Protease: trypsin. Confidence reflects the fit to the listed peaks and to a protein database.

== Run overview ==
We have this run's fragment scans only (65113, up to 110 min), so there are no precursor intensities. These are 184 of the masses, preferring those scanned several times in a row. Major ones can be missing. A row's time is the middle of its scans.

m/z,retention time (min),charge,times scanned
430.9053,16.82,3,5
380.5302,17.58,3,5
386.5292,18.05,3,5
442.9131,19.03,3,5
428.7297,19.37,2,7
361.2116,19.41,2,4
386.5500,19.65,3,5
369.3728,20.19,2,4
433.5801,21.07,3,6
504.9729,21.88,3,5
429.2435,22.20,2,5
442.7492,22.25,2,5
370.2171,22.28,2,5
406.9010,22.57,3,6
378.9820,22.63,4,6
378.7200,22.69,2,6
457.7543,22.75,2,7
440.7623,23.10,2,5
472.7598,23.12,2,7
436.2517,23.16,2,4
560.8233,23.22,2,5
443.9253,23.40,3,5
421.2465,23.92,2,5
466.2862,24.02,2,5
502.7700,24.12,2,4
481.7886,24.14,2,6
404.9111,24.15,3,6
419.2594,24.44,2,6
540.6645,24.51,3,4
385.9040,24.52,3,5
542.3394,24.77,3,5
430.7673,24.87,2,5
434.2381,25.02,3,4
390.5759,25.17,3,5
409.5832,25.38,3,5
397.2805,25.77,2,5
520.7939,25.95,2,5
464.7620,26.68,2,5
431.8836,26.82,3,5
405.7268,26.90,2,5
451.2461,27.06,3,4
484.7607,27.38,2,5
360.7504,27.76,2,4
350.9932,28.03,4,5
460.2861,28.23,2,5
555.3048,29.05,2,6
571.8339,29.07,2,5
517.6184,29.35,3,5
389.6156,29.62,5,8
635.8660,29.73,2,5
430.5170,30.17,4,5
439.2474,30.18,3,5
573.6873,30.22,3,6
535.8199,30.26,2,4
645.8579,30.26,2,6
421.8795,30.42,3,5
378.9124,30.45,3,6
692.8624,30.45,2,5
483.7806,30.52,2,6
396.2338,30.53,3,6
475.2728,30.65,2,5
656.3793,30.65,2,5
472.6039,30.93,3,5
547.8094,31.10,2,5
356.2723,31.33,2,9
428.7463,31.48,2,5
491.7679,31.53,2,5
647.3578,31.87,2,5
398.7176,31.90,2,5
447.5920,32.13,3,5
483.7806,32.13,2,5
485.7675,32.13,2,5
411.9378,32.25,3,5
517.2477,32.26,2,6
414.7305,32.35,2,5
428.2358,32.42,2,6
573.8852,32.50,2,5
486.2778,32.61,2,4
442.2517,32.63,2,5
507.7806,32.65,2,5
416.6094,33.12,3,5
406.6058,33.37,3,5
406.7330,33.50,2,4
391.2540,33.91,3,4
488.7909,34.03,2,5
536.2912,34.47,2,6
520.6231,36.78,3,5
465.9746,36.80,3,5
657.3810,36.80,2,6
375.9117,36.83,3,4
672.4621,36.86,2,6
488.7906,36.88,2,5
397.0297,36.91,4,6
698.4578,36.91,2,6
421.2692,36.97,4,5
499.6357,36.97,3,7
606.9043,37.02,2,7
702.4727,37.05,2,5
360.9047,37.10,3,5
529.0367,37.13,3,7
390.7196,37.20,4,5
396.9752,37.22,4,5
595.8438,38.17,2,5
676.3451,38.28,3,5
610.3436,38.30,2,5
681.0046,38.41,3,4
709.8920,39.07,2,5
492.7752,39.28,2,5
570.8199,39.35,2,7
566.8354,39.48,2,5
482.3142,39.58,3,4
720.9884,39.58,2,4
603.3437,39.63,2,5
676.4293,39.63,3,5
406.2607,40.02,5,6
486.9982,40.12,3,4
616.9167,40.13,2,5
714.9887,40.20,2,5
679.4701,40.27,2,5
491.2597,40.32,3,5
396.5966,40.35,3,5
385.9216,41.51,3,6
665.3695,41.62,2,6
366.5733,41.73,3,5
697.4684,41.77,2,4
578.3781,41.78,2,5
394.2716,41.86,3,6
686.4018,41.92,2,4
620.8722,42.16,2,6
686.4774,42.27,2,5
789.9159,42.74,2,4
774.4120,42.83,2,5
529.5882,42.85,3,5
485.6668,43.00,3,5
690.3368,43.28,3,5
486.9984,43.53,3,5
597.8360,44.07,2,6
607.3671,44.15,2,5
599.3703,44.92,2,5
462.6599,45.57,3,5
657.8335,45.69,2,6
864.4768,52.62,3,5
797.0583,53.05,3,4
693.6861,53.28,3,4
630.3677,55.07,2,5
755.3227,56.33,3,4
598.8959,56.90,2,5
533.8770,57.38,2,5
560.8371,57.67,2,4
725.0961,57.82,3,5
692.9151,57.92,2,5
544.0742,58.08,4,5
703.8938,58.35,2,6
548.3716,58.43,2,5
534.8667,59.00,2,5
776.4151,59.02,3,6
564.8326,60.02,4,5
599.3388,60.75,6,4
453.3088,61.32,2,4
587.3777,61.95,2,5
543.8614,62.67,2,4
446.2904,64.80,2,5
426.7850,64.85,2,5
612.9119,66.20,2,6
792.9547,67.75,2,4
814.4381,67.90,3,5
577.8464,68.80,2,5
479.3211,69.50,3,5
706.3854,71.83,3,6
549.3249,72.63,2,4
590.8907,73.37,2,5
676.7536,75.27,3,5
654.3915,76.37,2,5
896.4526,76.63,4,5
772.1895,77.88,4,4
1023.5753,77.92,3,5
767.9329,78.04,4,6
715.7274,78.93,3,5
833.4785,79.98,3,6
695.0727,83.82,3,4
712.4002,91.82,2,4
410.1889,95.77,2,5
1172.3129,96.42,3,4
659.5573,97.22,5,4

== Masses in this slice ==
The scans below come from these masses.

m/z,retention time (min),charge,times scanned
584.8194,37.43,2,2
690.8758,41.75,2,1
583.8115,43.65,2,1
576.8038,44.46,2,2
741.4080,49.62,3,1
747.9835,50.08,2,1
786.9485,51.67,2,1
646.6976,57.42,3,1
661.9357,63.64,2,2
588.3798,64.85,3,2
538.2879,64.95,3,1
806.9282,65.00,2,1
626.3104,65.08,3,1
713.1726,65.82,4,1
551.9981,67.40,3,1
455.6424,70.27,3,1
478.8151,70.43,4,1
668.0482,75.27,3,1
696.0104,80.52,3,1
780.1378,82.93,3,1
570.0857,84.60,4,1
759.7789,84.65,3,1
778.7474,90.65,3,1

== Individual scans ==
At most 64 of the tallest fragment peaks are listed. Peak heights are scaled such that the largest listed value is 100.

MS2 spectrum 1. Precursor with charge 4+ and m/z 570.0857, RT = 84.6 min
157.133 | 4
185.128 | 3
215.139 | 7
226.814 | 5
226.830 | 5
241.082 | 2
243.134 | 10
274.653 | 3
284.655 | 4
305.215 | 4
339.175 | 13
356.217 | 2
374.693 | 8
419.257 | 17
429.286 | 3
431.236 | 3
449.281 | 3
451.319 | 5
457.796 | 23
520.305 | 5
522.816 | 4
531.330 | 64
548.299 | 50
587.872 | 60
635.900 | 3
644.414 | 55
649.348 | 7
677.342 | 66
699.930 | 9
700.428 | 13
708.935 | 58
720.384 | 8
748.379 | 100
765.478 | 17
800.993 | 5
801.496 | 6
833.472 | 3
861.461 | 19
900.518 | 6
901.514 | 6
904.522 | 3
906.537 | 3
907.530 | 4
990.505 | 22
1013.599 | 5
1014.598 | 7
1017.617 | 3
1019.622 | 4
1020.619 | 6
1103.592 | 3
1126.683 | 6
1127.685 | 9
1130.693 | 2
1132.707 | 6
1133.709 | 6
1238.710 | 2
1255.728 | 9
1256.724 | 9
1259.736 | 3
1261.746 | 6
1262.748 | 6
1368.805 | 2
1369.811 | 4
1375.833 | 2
Fragment matches: 451.32 [y1]; 429.29 [y4^2+]; 457.80 [y5^2+]; 531.33 [y6^2+]; 587.87 [y7^2+]; 644.41 [y8^2+]; 708.94 [y9^2+]; 765.48 [y10^2+]; 800.99 [y11^2+]; 419.26 [b1]; 548.30 [b2]; 677.34 [b3]; 748.38 [b4]; 861.46 [b5]; 990.51 [b6]; 1103.59 [b7]; 449.28 [y5-NH3^2+]; 522.82 [y6-NH3^2+]; 635.90 [y8-NH3^2+]; 699.93 [y9-H2O^2+]; 700.43 [y9-NH3^2+]; 520.31 [a2]; 649.35 [a3]; 720.38 [a4]; 833.47 [a5]; 157.13 [int. AL-CO]; 185.13 [int. AL]; 215.14 [int. LE-CO]; 243.13 [int. LE]; 356.22 [int. LEL]; 305.22 [cleaved tag]; 801.50 [y11^2+ 13C]
Candidates:
  [TMTpro]-NEEALELLFGHLRK[TMTpro]: 99%

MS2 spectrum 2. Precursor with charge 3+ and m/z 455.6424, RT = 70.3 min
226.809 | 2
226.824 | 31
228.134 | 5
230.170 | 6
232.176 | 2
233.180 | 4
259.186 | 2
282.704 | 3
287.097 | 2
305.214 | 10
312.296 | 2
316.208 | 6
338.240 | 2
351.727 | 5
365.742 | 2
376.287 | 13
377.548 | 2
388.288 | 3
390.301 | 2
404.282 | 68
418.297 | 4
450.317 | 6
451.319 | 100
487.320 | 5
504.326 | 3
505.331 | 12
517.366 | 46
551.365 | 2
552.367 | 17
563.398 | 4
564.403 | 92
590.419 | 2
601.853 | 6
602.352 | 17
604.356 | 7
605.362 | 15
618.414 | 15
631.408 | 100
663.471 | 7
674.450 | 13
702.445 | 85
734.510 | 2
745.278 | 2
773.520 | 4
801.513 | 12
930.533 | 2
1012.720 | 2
Fragment matches: 451.32 [y1]; 564.40 [y2]; 282.70 [y2^2+]; 663.47 [y3]; 734.51 [y4]; 404.28 [b1]; 517.37 [b2]; 631.41 [b3]; 702.45 [b4]; 801.51 [b5]; 376.29 [a1]; 674.45 [a4]; 773.52 [a5]; 228.13 [int. IN]; 305.21 [cleaved tag]
Candidates:
  [TMTpro]-VINAVIK[TMTpro]: 99%

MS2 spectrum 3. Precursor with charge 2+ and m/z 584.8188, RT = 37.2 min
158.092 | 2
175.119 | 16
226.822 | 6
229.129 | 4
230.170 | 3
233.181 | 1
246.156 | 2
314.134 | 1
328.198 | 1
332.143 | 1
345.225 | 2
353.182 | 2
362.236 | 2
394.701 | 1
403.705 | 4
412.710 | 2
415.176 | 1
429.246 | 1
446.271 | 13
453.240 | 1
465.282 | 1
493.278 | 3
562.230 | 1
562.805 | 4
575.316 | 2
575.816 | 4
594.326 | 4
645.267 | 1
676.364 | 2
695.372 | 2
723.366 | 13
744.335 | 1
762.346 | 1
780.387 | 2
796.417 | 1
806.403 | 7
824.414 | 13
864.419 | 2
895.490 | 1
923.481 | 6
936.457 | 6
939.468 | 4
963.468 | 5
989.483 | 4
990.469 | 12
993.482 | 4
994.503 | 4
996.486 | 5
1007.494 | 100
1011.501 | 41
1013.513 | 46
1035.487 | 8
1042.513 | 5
Fragment matches: 175.12 [y1]; 246.16 [y2]; 345.23 [y3]; 446.27 [y4]; 575.32 [y5]; 676.36 [y6]; 362.24 [b1]; 493.28 [b2]; 594.33 [b3]; 723.37 [b4]; 824.41 [b5]; 923.48 [b6]; 158.09 [y1-NH3]; 229.13 [y2-NH3]; 328.20 [y3-NH3]; 429.25 [y4-NH3]; 806.40 [b5-H2O]; 465.28 [a2]; 695.37 [a4]; 796.42 [a5]; 895.49 [a6]; 575.82 [prec-H2O^2+]; 314.13 [int. TET-H2O]; 332.14 [int. TET]
Candidates:
  [TMTpro]-GMTETVAR: 99%

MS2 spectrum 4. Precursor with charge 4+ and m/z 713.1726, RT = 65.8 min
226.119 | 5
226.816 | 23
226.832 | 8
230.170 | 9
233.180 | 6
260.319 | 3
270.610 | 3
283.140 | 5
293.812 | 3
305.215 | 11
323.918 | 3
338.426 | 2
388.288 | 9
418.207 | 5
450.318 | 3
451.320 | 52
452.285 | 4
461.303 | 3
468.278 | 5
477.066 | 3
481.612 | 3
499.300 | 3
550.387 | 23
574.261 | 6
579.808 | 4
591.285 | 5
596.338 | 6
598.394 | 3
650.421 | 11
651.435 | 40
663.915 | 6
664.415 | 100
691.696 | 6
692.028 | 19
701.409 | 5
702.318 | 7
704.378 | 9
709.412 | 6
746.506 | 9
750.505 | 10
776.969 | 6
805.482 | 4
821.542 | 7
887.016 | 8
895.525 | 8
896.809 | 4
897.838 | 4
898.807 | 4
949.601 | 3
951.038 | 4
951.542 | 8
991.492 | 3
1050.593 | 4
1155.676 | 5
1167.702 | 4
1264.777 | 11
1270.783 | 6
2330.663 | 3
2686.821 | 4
Fragment matches: 451.32 [y1]; 550.39 [y2]; 651.44 [y3]; 750.51 [y4]; 821.54 [y5]; 949.60 [y6]; 468.28 [b1]; 596.34 [b2]; 709.41 [b3]; 895.53 [b5]; 664.42 [b6^2+]; 776.97 [b8^2+]; 805.48 [b9^2+]; 887.02 [b10^2+]; 951.04 [b11^2+]; 1050.59 [b13^2+]; 226.12 [int. PQ]; 283.14 [int. PQG]; 574.26 [int. PQGYQ]; 702.32 [int. PQGYQQ]; 305.22 [cleaved tag]; 951.54 [b11^2+ 13C]
Candidates:
  [TMTpro]-YQISVK[TMTpro]PQGYQQAVTVK[TMTpro]: 99%

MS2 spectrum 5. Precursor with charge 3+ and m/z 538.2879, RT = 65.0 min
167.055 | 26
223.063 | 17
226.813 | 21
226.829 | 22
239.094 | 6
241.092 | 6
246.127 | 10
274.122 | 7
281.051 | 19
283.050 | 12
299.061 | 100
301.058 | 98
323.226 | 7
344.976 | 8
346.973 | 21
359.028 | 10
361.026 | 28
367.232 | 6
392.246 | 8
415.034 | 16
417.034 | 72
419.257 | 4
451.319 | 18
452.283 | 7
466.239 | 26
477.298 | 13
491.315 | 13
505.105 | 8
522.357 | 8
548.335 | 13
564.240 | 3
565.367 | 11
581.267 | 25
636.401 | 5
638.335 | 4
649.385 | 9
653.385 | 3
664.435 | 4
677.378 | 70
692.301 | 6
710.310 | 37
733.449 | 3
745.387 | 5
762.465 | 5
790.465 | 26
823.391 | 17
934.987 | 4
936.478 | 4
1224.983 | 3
Fragment matches: 466.24 [y3]; 581.27 [y4]; 710.31 [y5]; 823.39 [y6]; 936.48 [y7]; 392.25 [b1]; 491.32 [b2]; 548.34 [b3]; 677.38 [b4]; 790.47 [b5]; 564.24 [y4-NH3]; 692.30 [y5-H2O]; 649.39 [a4]; 762.47 [a5]
Candidates:
  [TMTpro]-SVGELLEN[Deamidated]QYR: 98%

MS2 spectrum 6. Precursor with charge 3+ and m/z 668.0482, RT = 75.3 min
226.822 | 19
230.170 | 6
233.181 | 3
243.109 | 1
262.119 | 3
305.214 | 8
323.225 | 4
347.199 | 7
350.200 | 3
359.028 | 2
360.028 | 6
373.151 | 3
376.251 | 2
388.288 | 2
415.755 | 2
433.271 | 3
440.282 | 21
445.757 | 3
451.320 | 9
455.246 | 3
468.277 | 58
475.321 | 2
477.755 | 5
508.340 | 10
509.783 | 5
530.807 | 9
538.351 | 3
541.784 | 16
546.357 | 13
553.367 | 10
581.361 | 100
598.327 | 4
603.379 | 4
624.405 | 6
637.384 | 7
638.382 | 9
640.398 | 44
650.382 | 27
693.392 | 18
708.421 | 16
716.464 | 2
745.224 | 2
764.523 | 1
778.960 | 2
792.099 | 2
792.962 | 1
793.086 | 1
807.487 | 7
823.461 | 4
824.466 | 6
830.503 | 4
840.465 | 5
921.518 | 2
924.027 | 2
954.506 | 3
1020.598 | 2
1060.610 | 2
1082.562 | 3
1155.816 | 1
Fragment matches: 451.32 [y1]; 508.34 [y2]; 637.38 [y3]; 708.42 [y4]; 807.49 [y5]; 376.25 [b1]; 433.27 [b2]; 546.36 [b3]; 693.39 [b4]; 840.47 [b5]; 954.51 [b6]; 1082.56 [b7]; 305.21 [cleaved tag]
Candidates:
  [TMTpro]-AGLM[Oxidation]FNQLVAEGK[TMTpro]: 99%

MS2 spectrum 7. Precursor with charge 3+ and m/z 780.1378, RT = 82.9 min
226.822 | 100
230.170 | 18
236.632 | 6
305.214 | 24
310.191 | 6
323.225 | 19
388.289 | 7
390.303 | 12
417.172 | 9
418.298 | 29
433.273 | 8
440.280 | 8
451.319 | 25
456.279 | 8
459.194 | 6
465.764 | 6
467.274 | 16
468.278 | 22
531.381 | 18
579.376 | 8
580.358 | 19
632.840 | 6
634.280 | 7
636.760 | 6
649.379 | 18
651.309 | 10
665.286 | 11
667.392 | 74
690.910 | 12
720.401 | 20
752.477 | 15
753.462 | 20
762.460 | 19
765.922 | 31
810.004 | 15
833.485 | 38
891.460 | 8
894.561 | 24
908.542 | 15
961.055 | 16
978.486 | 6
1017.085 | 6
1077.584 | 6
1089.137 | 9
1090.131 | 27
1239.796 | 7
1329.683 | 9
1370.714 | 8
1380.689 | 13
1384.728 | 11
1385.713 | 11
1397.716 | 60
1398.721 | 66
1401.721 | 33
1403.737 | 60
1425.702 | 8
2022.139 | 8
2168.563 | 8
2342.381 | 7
Fragment matches: 720.40 [y6]; 833.49 [y7]; 690.91 [y9^2+]; 961.06 [y14^2+]; 418.30 [b1]; 531.38 [b2]; 753.46 [b8^2+]; 810.00 [b9^2+]; 390.30 [a1]; 305.21 [cleaved tag]
Candidates:
  [TMTpro]-ILLQADK[TMTpro]DLPYATLR: 80%

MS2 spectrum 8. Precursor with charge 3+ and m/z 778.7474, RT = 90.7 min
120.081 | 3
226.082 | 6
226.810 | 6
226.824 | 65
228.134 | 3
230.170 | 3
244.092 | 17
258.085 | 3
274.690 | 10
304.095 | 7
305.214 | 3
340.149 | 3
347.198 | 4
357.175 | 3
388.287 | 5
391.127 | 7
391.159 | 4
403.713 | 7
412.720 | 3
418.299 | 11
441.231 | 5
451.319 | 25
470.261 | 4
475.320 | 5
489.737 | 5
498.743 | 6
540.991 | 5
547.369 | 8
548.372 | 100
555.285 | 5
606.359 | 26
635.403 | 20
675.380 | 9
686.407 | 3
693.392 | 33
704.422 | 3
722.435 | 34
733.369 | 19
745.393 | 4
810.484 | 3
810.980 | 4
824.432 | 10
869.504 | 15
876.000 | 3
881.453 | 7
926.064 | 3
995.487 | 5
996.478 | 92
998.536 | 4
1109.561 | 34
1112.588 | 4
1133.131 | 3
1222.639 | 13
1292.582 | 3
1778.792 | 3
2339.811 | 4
Fragment matches: 451.32 [y1]; 548.37 [y2]; 274.69 [y2^2+]; 635.40 [y3]; 722.44 [y4]; 869.50 [y5]; 1112.59 [y7]; 418.30 [b1]; 475.32 [b2]; 606.36 [b3]; 693.39 [b4]; 824.43 [b5]; 881.45 [b6]; 996.48 [b7]; 1109.56 [b8]; 1222.64 [b9]; 704.42 [y4-H2O]; 675.38 [b4-H2O]; 226.08 [int. NE-H2O]; 228.13 [int. LN]; 244.09 [int. NE]; 304.10 [int. MGD]; 357.18 [int. LNE]; 391.13 [int. SMGD]; 391.16 [int. NEF]; 470.26 [int. LLNE]; 120.08 [immonium F]; 305.21 [cleaved tag]
Candidates:
  [TMTpro]-LGMSMGDLLNEFSSPK[TMTpro]: 99%

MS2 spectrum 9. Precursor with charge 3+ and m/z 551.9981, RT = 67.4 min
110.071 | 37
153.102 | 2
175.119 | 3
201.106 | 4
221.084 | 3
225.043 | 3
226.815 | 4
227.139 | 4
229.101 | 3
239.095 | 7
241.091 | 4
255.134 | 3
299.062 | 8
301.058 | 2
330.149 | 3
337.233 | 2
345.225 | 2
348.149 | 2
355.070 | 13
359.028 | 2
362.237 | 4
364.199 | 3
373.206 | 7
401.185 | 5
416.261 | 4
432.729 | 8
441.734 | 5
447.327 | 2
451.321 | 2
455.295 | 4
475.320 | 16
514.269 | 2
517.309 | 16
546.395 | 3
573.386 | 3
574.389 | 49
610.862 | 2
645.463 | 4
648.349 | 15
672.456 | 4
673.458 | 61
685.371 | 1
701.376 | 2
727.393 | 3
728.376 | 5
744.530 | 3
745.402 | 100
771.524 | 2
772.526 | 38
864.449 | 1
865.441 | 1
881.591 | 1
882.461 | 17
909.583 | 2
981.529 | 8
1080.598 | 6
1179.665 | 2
Fragment matches: 175.12 [y1]; 345.23 [y3]; 416.26 [y4]; 517.31 [y5]; 648.35 [y6]; 745.40 [y7]; 373.21 [y7^2+]; 882.46 [y8]; 441.73 [y8^2+]; 981.53 [y9]; 1080.60 [y10]; 1179.67 [y11]; 362.24 [b1]; 475.32 [b2]; 574.39 [b3]; 673.46 [b4]; 772.53 [b5]; 909.58 [b6]; 455.30 [b6^2+]; 727.39 [y7-H2O]; 728.38 [y7-NH3]; 364.20 [y7-H2O^2+]; 864.45 [y8-H2O]; 865.44 [y8-NH3]; 432.73 [y8-H2O^2+]; 610.86 [b9-H2O^2+]; 447.33 [a2]; 546.40 [a3]; 645.46 [a4]; 744.53 [a5]; 881.59 [a6]; 201.11 [int. PM-CO]; 229.10 [int. PM]; 330.15 [int. PMT]; 401.19 [int. PMTA]; 514.27 [int. PMTAL]; 110.07 [immonium H]
Candidates:
  [TMTpro]-GLVVVHPMTALGR: 99%

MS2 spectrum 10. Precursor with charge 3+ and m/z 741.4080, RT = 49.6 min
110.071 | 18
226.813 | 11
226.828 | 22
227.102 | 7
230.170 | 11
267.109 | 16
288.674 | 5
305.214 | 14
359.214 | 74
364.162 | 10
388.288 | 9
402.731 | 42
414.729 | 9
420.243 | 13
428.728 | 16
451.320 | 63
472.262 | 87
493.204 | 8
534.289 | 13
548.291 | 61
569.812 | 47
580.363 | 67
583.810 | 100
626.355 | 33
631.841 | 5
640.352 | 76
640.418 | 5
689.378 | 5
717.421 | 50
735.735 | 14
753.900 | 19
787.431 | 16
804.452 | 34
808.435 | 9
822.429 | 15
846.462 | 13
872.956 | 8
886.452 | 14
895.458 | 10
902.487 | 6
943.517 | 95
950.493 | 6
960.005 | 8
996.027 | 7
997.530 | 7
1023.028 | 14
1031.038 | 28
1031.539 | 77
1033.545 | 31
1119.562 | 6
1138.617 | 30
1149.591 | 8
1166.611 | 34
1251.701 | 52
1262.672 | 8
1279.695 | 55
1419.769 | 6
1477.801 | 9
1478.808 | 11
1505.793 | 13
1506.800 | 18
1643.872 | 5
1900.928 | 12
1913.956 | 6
Fragment matches: 451.32 [y1]; 580.36 [y2]; 717.42 [y3]; 359.21 [y3^2+]; 846.46 [y4]; 943.52 [y5]; 472.26 [y5^2+]; 420.24 [b1]; 288.67 [b2^2+]; 804.45 [b4]; 402.73 [b4^2+]; 548.29 [b6^2+]; 1166.61 [b7]; 583.81 [b7^2+]; 1279.70 [b8]; 640.35 [b8^2+]; 1505.79 [b10]; 886.45 [b12^2+]; 414.73 [y4-H2O^2+]; 787.43 [b4-NH3]; 950.49 [b5-NH3]; 1149.59 [b7-NH3]; 1262.67 [b8-NH3]; 631.84 [b8-NH3^2+]; 1138.62 [a7]; 1251.70 [a8]; 1477.80 [a10]; 735.74 [prec-NH3^3+]; 227.10 [int. PE]; 267.11 [int. EH]; 364.16 [int. PEH]; 493.20 [int. PEHE]; 110.07 [immonium H]; 305.21 [cleaved tag]; 1478.81 [a10 13C]; 1506.80 [b10 13C]
Candidates:
  [TMTpro]-DRIDYQALPEHEK[TMTpro]: 99%

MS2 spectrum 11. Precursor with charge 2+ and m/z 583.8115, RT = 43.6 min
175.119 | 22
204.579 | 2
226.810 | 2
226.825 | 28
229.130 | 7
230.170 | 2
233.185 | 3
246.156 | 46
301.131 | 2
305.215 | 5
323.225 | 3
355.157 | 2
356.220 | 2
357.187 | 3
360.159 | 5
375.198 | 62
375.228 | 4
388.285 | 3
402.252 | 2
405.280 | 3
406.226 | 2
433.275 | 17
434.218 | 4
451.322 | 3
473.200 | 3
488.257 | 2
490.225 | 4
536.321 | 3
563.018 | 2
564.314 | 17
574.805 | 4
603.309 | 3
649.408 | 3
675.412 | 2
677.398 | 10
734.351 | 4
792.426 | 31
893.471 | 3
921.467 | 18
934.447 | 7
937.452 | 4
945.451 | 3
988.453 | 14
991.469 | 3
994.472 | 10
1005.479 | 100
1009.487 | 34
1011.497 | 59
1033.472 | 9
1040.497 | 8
Fragment matches: 175.12 [y1]; 246.16 [y2]; 375.20 [y3]; 490.23 [y4]; 603.31 [y5]; 734.35 [y6]; 433.28 [b1]; 564.31 [b2]; 677.40 [b3]; 792.43 [b4]; 921.47 [b5]; 229.13 [y2-NH3]; 357.19 [y3-H2O]; 473.20 [y4-NH3]; 405.28 [a1]; 536.32 [a2]; 649.41 [a3]; 893.47 [a5]; 574.81 [prec-H2O^2+]; 360.16 [int. MLD]; 305.22 [cleaved tag]
Candidates:
  [TMTpro]-QMLDEAR: 99%

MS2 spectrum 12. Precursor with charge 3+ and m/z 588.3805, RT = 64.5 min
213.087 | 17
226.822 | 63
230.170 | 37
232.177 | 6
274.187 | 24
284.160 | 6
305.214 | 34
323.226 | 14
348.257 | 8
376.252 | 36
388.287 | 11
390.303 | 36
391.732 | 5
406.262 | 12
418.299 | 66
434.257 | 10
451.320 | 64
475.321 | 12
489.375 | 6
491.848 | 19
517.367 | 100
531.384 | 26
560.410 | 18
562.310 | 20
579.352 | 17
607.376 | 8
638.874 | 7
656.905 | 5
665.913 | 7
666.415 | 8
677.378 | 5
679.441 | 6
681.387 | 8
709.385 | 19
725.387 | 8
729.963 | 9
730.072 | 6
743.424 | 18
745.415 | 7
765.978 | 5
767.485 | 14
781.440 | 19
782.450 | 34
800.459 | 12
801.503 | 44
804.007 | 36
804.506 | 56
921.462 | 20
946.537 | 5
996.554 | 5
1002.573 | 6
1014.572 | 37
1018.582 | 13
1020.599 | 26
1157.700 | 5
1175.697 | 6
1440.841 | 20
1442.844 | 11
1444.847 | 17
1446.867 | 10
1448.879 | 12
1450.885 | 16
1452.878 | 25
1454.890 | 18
Fragment matches: 451.32 [y1]; 491.85 [y3^2+]; 679.44 [y6^2+]; 406.26 [b1]; 666.42 [b3]; 781.44 [b4]; 607.38 [b5^2+]; 656.91 [b6^2+]; 305.21 [cleaved tag]
Candidates:
  [TMTpro]-TFIDK[TMTpro]VK[TMTpro]: 60%

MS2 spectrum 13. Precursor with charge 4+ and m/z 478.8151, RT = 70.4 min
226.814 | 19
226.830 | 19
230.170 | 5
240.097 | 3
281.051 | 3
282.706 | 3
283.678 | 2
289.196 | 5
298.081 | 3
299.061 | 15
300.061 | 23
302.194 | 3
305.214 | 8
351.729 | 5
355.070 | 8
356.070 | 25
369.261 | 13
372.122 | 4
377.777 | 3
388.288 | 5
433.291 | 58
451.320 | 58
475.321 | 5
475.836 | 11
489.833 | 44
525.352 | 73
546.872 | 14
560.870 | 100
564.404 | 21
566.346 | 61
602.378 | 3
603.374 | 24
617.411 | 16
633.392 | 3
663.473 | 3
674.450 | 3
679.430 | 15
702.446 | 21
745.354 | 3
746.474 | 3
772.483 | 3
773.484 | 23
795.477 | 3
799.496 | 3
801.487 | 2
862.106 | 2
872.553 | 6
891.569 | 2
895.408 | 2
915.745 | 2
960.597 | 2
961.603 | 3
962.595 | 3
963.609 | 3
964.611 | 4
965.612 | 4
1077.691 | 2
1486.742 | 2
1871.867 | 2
Fragment matches: 451.32 [y1]; 566.35 [y2]; 283.68 [y2^2+]; 679.43 [y3]; 369.26 [b1^2+]; 433.29 [b2^2+]; 489.83 [b3^2+]; 525.35 [b4^2+]; 560.87 [b5^2+]; 617.41 [b6^2+]; 305.21 [cleaved tag]
Candidates:
  [TMTpro]-K[TMTpro]QIAALIDK[TMTpro]: 99%
Another precursor seems to contribute: [TMTpro]-LAGGVAVIK[TMTpro] (3+, m/z 479.32): 564.40 [y2]; 603.37 [b4]; 663.47 [y3]; 702.45 [b5]; 773.48 [b6]; 872.55 [b7]

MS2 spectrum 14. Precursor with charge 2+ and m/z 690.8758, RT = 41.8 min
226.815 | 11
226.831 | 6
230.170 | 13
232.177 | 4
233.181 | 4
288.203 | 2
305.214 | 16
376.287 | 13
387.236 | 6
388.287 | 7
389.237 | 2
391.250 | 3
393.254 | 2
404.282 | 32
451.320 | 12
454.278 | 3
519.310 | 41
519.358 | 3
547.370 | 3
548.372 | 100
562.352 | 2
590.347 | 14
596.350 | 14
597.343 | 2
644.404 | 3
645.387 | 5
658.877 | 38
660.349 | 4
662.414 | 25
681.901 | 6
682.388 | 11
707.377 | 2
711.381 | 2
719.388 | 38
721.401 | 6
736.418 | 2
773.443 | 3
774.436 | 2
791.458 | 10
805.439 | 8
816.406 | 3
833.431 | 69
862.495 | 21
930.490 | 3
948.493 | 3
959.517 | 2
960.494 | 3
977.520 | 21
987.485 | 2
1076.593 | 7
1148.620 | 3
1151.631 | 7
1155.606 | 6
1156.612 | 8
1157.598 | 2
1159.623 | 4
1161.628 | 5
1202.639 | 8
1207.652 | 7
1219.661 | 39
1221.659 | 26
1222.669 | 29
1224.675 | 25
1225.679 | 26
Fragment matches: no assignments
Candidates: not identified
Some peaks fit a peptide that may have been co-isolated: [TMTpro]-VDAENPK[TMTpro] (2+, m/z 690.90): 451.32 [y1]; 519.31 [b2]; 548.37 [y2]; 590.35 [b3]; 662.41 [y3]; 719.39 [b4]; 791.46 [y4]; 833.43 [b5]; 862.50 [y5]; 930.49 [b6]; 977.52 [y6]

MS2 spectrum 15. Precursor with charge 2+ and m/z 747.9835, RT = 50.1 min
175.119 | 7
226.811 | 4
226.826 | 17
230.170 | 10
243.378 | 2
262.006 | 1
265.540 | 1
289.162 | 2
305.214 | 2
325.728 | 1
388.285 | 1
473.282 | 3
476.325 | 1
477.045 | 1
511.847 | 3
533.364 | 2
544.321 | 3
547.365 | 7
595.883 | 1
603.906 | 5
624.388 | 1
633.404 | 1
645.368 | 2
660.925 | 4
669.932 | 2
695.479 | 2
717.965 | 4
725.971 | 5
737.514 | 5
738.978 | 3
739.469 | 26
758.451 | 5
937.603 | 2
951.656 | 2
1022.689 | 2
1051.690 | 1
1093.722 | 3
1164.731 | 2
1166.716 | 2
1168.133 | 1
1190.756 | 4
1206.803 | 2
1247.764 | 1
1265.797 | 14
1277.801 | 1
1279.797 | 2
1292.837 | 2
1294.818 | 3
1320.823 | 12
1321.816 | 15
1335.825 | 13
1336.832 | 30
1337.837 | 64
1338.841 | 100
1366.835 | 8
Fragment matches: 175.12 [y1]; 289.16 [y2]; 473.28 [y4]; 544.32 [y5]; 645.37 [y6]; 758.45 [y7]; 737.51 [b1]; 951.66 [b3]; 1022.69 [b4]; 511.85 [b4^2+]; 1093.72 [b5]; 547.37 [b5^2+]; 1206.80 [b6]; 603.91 [b6^2+]; 660.93 [b7^2+]; 738.98 [prec-H2O^2+]; 739.47 [prec-NH3^2+]; 305.21 [cleaved tag]
Candidates:
  [TMTpro]-K[TMTpro]LTAAINR: 99%

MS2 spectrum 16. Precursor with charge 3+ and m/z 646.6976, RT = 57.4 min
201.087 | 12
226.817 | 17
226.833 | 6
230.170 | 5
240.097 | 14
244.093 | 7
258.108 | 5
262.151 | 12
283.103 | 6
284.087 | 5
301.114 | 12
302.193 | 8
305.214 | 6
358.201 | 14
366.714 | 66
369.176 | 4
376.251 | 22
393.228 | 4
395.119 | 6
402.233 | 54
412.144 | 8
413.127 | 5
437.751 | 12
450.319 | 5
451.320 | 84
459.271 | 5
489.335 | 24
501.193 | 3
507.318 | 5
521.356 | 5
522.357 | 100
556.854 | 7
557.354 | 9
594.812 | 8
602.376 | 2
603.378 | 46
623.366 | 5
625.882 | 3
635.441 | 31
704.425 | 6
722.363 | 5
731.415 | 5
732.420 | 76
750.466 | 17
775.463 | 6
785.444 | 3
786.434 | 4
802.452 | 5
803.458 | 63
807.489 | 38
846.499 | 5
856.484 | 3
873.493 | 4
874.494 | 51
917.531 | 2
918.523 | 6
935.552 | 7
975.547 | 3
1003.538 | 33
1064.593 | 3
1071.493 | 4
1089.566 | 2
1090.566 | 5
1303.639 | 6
Fragment matches: 451.32 [y1]; 522.36 [y2]; 635.44 [y3]; 750.47 [y4]; 807.49 [y5]; 935.55 [y6]; 1064.59 [y7]; 376.25 [b1]; 489.34 [b2]; 603.38 [b3]; 732.42 [b4]; 803.46 [b5]; 874.49 [b6]; 1003.54 [b7]; 1303.64 [b10]; 917.53 [y6-H2O]; 918.52 [y6-NH3]; 459.27 [y6-H2O^2+]; 785.44 [b5-H2O]; 786.43 [b5-NH3]; 856.48 [b6-H2O]; 704.43 [a4]; 775.46 [a5]; 846.50 [a6]; 975.55 [a7]; 201.09 [int. EA]; 240.10 [int. EQ-H2O]; 244.09 [int. NE]; 258.11 [int. EQ]; 301.11 [int. QGD]; 305.21 [cleaved tag]
Candidates:
  [TMTpro]-ALNEAAEQGDLAK[TMTpro]: 99%

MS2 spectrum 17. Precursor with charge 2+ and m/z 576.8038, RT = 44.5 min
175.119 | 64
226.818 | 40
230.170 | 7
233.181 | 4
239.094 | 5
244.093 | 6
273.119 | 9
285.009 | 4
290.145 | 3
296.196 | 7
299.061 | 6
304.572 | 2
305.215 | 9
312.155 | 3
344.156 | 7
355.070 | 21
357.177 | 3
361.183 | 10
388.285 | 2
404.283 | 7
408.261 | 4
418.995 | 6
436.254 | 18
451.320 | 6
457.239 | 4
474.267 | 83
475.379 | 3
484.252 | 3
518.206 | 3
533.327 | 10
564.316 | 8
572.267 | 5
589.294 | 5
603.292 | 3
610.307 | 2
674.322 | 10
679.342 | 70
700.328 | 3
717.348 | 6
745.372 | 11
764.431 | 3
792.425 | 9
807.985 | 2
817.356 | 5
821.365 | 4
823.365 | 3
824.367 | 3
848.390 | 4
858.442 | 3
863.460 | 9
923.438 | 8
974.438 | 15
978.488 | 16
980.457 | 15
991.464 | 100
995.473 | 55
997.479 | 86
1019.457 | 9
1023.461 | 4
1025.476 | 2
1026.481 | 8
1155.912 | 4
Fragment matches: 175.12 [y1]; 290.15 [y2]; 361.18 [y3]; 474.27 [y4]; 589.29 [y5]; 717.35 [y6]; 436.25 [b1]; 564.32 [b2]; 679.34 [b3]; 792.43 [b4]; 863.46 [b5]; 978.49 [b6]; 273.12 [y2-NH3]; 344.16 [y3-NH3]; 457.24 [y4-NH3]; 572.27 [y5-NH3]; 700.33 [y6-NH3]; 408.26 [a1]; 764.43 [a4]; 357.18 [int. QDI]; 305.22 [cleaved tag]
Candidates:
  [TMTpro]-MQDIADR: 90%
  [TMTpro]-MQDLADR: 5%

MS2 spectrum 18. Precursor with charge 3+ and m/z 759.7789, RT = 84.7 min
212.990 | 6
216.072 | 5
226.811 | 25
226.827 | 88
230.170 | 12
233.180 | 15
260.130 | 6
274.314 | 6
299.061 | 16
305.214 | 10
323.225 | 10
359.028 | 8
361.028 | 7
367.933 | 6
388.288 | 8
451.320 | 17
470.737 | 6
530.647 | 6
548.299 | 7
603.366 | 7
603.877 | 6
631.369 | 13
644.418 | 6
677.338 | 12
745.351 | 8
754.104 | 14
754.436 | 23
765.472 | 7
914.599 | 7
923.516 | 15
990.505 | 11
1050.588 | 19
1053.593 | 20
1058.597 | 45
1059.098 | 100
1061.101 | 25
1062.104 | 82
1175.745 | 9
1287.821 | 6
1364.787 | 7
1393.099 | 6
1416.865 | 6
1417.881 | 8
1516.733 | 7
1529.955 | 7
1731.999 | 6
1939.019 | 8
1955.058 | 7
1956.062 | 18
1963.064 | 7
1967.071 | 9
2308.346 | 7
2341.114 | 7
The same neutral mass as scan 1, at another charge and at about the same time. Recurring here: that scan's b2, b3, b6, y1, y8^2+ and y10^2+.
Fragment matches: 451.32 [y1]; 914.60 [y5]; 1287.82 [y8]; 644.42 [y8^2+]; 1416.87 [y9]; 1529.96 [y10]; 765.47 [y10^2+]; 548.30 [b2]; 677.34 [b3]; 990.51 [b6]; 754.10 [prec-NH3^3+]; 305.21 [cleaved tag]; 754.44 [prec-NH3^3+ 13C]
Candidates:
  [TMTpro]-NEEALELLFGHLRK[TMTpro]: 90%

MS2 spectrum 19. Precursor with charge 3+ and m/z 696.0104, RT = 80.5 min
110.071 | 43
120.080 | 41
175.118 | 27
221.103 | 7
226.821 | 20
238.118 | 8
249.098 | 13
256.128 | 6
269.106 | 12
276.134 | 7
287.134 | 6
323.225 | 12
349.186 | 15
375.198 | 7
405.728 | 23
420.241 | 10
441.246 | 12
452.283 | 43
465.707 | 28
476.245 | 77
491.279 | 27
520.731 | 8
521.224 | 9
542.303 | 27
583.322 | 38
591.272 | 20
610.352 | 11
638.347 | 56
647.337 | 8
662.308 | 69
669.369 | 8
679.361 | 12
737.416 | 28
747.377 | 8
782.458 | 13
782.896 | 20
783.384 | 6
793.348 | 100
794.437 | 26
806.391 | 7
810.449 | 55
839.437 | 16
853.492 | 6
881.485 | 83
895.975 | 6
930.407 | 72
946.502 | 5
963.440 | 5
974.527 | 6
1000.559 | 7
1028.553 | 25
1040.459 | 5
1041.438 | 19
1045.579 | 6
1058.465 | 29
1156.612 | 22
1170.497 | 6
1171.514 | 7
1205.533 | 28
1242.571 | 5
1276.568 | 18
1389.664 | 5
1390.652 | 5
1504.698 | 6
Fragment matches: 175.12 [y1]; 375.20 [y3]; 476.25 [y4]; 591.27 [y5]; 662.31 [y6]; 793.35 [y7]; 930.41 [y8]; 465.71 [y8^2+]; 1058.47 [y9]; 1205.53 [y10]; 1276.57 [y11]; 1389.66 [y12]; 452.28 [b1]; 583.32 [b2]; 810.45 [b4]; 881.49 [b5]; 1028.55 [b6]; 1156.61 [b7]; 647.34 [b8^2+]; 287.13 [y2-NH3]; 1040.46 [y9-H2O]; 1041.44 [y9-NH3]; 520.73 [y9-H2O^2+]; 521.22 [y9-NH3^2+]; 669.37 [a3]; 782.46 [a4]; 853.49 [a5]; 1000.56 [a6]; 269.11 [int. HM]; 276.13 [int. FQ]; 110.07 [immonium H]; 120.08 [immonium F]
Candidates:
  [TMTpro]-FMNLAFQHMADTAER: 99%

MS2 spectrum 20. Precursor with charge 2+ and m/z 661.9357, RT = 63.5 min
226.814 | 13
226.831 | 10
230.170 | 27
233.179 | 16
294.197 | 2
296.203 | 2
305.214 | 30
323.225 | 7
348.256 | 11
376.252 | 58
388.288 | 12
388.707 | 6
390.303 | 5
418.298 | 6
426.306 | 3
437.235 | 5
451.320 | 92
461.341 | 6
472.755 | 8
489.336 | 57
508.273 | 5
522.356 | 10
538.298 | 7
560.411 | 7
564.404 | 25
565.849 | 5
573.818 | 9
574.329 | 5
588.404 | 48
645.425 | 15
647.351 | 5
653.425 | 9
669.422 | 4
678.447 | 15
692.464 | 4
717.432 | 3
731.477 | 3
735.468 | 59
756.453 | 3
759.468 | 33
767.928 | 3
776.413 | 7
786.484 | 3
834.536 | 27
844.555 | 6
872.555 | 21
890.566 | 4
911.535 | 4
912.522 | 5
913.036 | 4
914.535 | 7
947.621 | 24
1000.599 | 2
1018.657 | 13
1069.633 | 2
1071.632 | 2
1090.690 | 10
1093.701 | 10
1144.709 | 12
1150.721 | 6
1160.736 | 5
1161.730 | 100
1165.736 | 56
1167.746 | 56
Fragment matches: 451.32 [y1]; 564.40 [y2]; 678.45 [y3]; 735.47 [y4]; 834.54 [y5]; 947.62 [y6]; 376.25 [b1]; 489.34 [b2]; 588.40 [b3]; 645.43 [b4]; 759.47 [b5]; 872.56 [b6]; 348.26 [a1]; 461.34 [a2]; 560.41 [a3]; 731.48 [a5]; 844.56 [a6]; 653.43 [prec-NH3^2+]; 305.21 [cleaved tag]
Candidates:
  [TMTpro]-ALVGNLK[TMTpro]: 85%

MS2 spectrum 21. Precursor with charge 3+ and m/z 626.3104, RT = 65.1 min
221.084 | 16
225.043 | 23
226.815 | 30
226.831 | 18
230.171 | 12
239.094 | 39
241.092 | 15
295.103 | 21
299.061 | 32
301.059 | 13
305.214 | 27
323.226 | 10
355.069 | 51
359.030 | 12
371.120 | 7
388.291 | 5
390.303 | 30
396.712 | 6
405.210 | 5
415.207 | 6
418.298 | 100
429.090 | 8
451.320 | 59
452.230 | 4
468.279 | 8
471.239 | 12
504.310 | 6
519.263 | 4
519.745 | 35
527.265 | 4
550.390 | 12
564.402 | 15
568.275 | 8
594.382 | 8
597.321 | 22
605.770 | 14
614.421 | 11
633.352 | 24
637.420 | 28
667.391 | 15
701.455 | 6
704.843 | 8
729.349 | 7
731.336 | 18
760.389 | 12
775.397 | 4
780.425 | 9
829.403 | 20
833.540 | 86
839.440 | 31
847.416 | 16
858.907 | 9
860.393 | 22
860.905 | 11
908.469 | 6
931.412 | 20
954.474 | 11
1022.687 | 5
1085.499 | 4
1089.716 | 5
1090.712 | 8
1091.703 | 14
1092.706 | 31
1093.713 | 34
Fragment matches: 667.39 [y5]; 839.44 [y7]; 954.47 [y8]; 1085.50 [y9]; 729.35 [y12^2+]; 396.71 [b4^2+]; 519.75 [b6^2+]; 605.77 [b8^2+]; 704.84 [b10^2+]; 452.23 [y3-NH3]; 775.40 [b4-NH3]; 305.21 [cleaved tag]
Candidates:
  [TMTpro]-DRSEMN[Deamidated]GDVVFFR: 70%

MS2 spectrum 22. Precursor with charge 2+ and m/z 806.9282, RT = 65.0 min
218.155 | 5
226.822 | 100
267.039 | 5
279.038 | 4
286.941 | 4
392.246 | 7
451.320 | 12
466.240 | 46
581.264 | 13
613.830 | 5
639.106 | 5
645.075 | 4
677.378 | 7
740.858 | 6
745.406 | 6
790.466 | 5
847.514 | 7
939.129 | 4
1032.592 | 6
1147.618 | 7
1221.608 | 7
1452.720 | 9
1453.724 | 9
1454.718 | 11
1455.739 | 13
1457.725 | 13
Same neutral mass as scan 5, at another charge and at about the same time. Recurring here: that scan's b1, b4, b5, y3 and y4.
Fragment matches: 466.24 [y3]; 581.26 [y4]; 1221.61 [y10]; 392.25 [b1]; 677.38 [b4]; 790.47 [b5]; 1032.59 [b7]; 1147.62 [b8]
Candidates:
  [TMTpro]-SVGELLEN[Deamidated]QYR: 99%

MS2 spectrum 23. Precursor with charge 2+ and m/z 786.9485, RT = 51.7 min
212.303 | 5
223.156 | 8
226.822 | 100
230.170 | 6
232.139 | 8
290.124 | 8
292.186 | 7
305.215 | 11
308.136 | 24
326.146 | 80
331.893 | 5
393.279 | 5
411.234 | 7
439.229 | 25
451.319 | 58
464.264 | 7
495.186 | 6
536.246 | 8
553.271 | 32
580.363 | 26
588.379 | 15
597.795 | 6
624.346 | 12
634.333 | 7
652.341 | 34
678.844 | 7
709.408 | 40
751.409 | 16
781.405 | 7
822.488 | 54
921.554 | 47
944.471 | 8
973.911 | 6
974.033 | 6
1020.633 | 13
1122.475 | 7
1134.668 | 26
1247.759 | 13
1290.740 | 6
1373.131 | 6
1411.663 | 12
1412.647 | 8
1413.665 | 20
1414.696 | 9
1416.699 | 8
Fragment matches: 451.32 [y1]; 580.36 [y2]; 709.41 [y3]; 822.49 [y4]; 921.55 [y5]; 1020.63 [y6]; 1134.67 [y7]; 1247.76 [y8]; 326.15 [b3]; 439.23 [b4]; 553.27 [b5]; 652.34 [b6]; 751.41 [b7]; 308.14 [b3-H2O]; 536.25 [b5-NH3]; 634.33 [b6-H2O]; 411.23 [a4]; 624.35 [a6]; 464.26 [int. HINV]; 305.22 [cleaved tag]
Candidates:
  TSHINVVLEEK[TMTpro]: 99%

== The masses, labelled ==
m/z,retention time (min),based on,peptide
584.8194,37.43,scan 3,[TMTpro]-GMTETVAR
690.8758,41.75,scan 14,no label
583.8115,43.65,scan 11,[TMTpro]-QMLDEAR
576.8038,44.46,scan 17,[TMTpro]-MQDIADR
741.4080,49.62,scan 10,[TMTpro]-DRIDYQALPEHEK[TMTpro]
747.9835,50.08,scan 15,[TMTpro]-K[TMTpro]LTAAINR
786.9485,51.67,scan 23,TSHINVVLEEK[TMTpro]
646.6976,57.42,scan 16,[TMTpro]-ALNEAAEQGDLAK[TMTpro]
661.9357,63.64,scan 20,[TMTpro]-ALVGNLK[TMTpro]
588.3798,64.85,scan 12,[TMTpro]-TFIDK[TMTpro]VK[TMTpro] (uncertain)
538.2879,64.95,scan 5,[TMTpro]-SVGELLEN[Deamidated]QYR
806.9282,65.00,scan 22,[TMTpro]-SVGELLEN[Deamidated]QYR
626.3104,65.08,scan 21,[TMTpro]-DRSEMN[Deamidated]GDVVFFR (uncertain)
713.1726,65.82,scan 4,[TMTpro]-YQISVK[TMTpro]PQGYQQAVTVK[TMTpro]
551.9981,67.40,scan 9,[TMTpro]-GLVVVHPMTALGR
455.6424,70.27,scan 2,[TMTpro]-VINAVIK[TMTpro]
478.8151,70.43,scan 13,[TMTpro]-K[TMTpro]QIAALIDK[TMTpro]
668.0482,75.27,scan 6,[TMTpro]-AGLM[Oxidation]FNQLVAEGK[TMTpro]
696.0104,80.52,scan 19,[TMTpro]-FMNLAFQHMADTAER
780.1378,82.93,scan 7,[TMTpro]-ILLQADK[TMTpro]DLPYATLR (uncertain)
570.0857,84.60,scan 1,[TMTpro]-NEEALELLFGHLRK[TMTpro]
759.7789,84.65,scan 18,[TMTpro]-NEEALELLFGHLRK[TMTpro]
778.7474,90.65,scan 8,[TMTpro]-LGMSMGDLLNEFSSPK[TMTpro]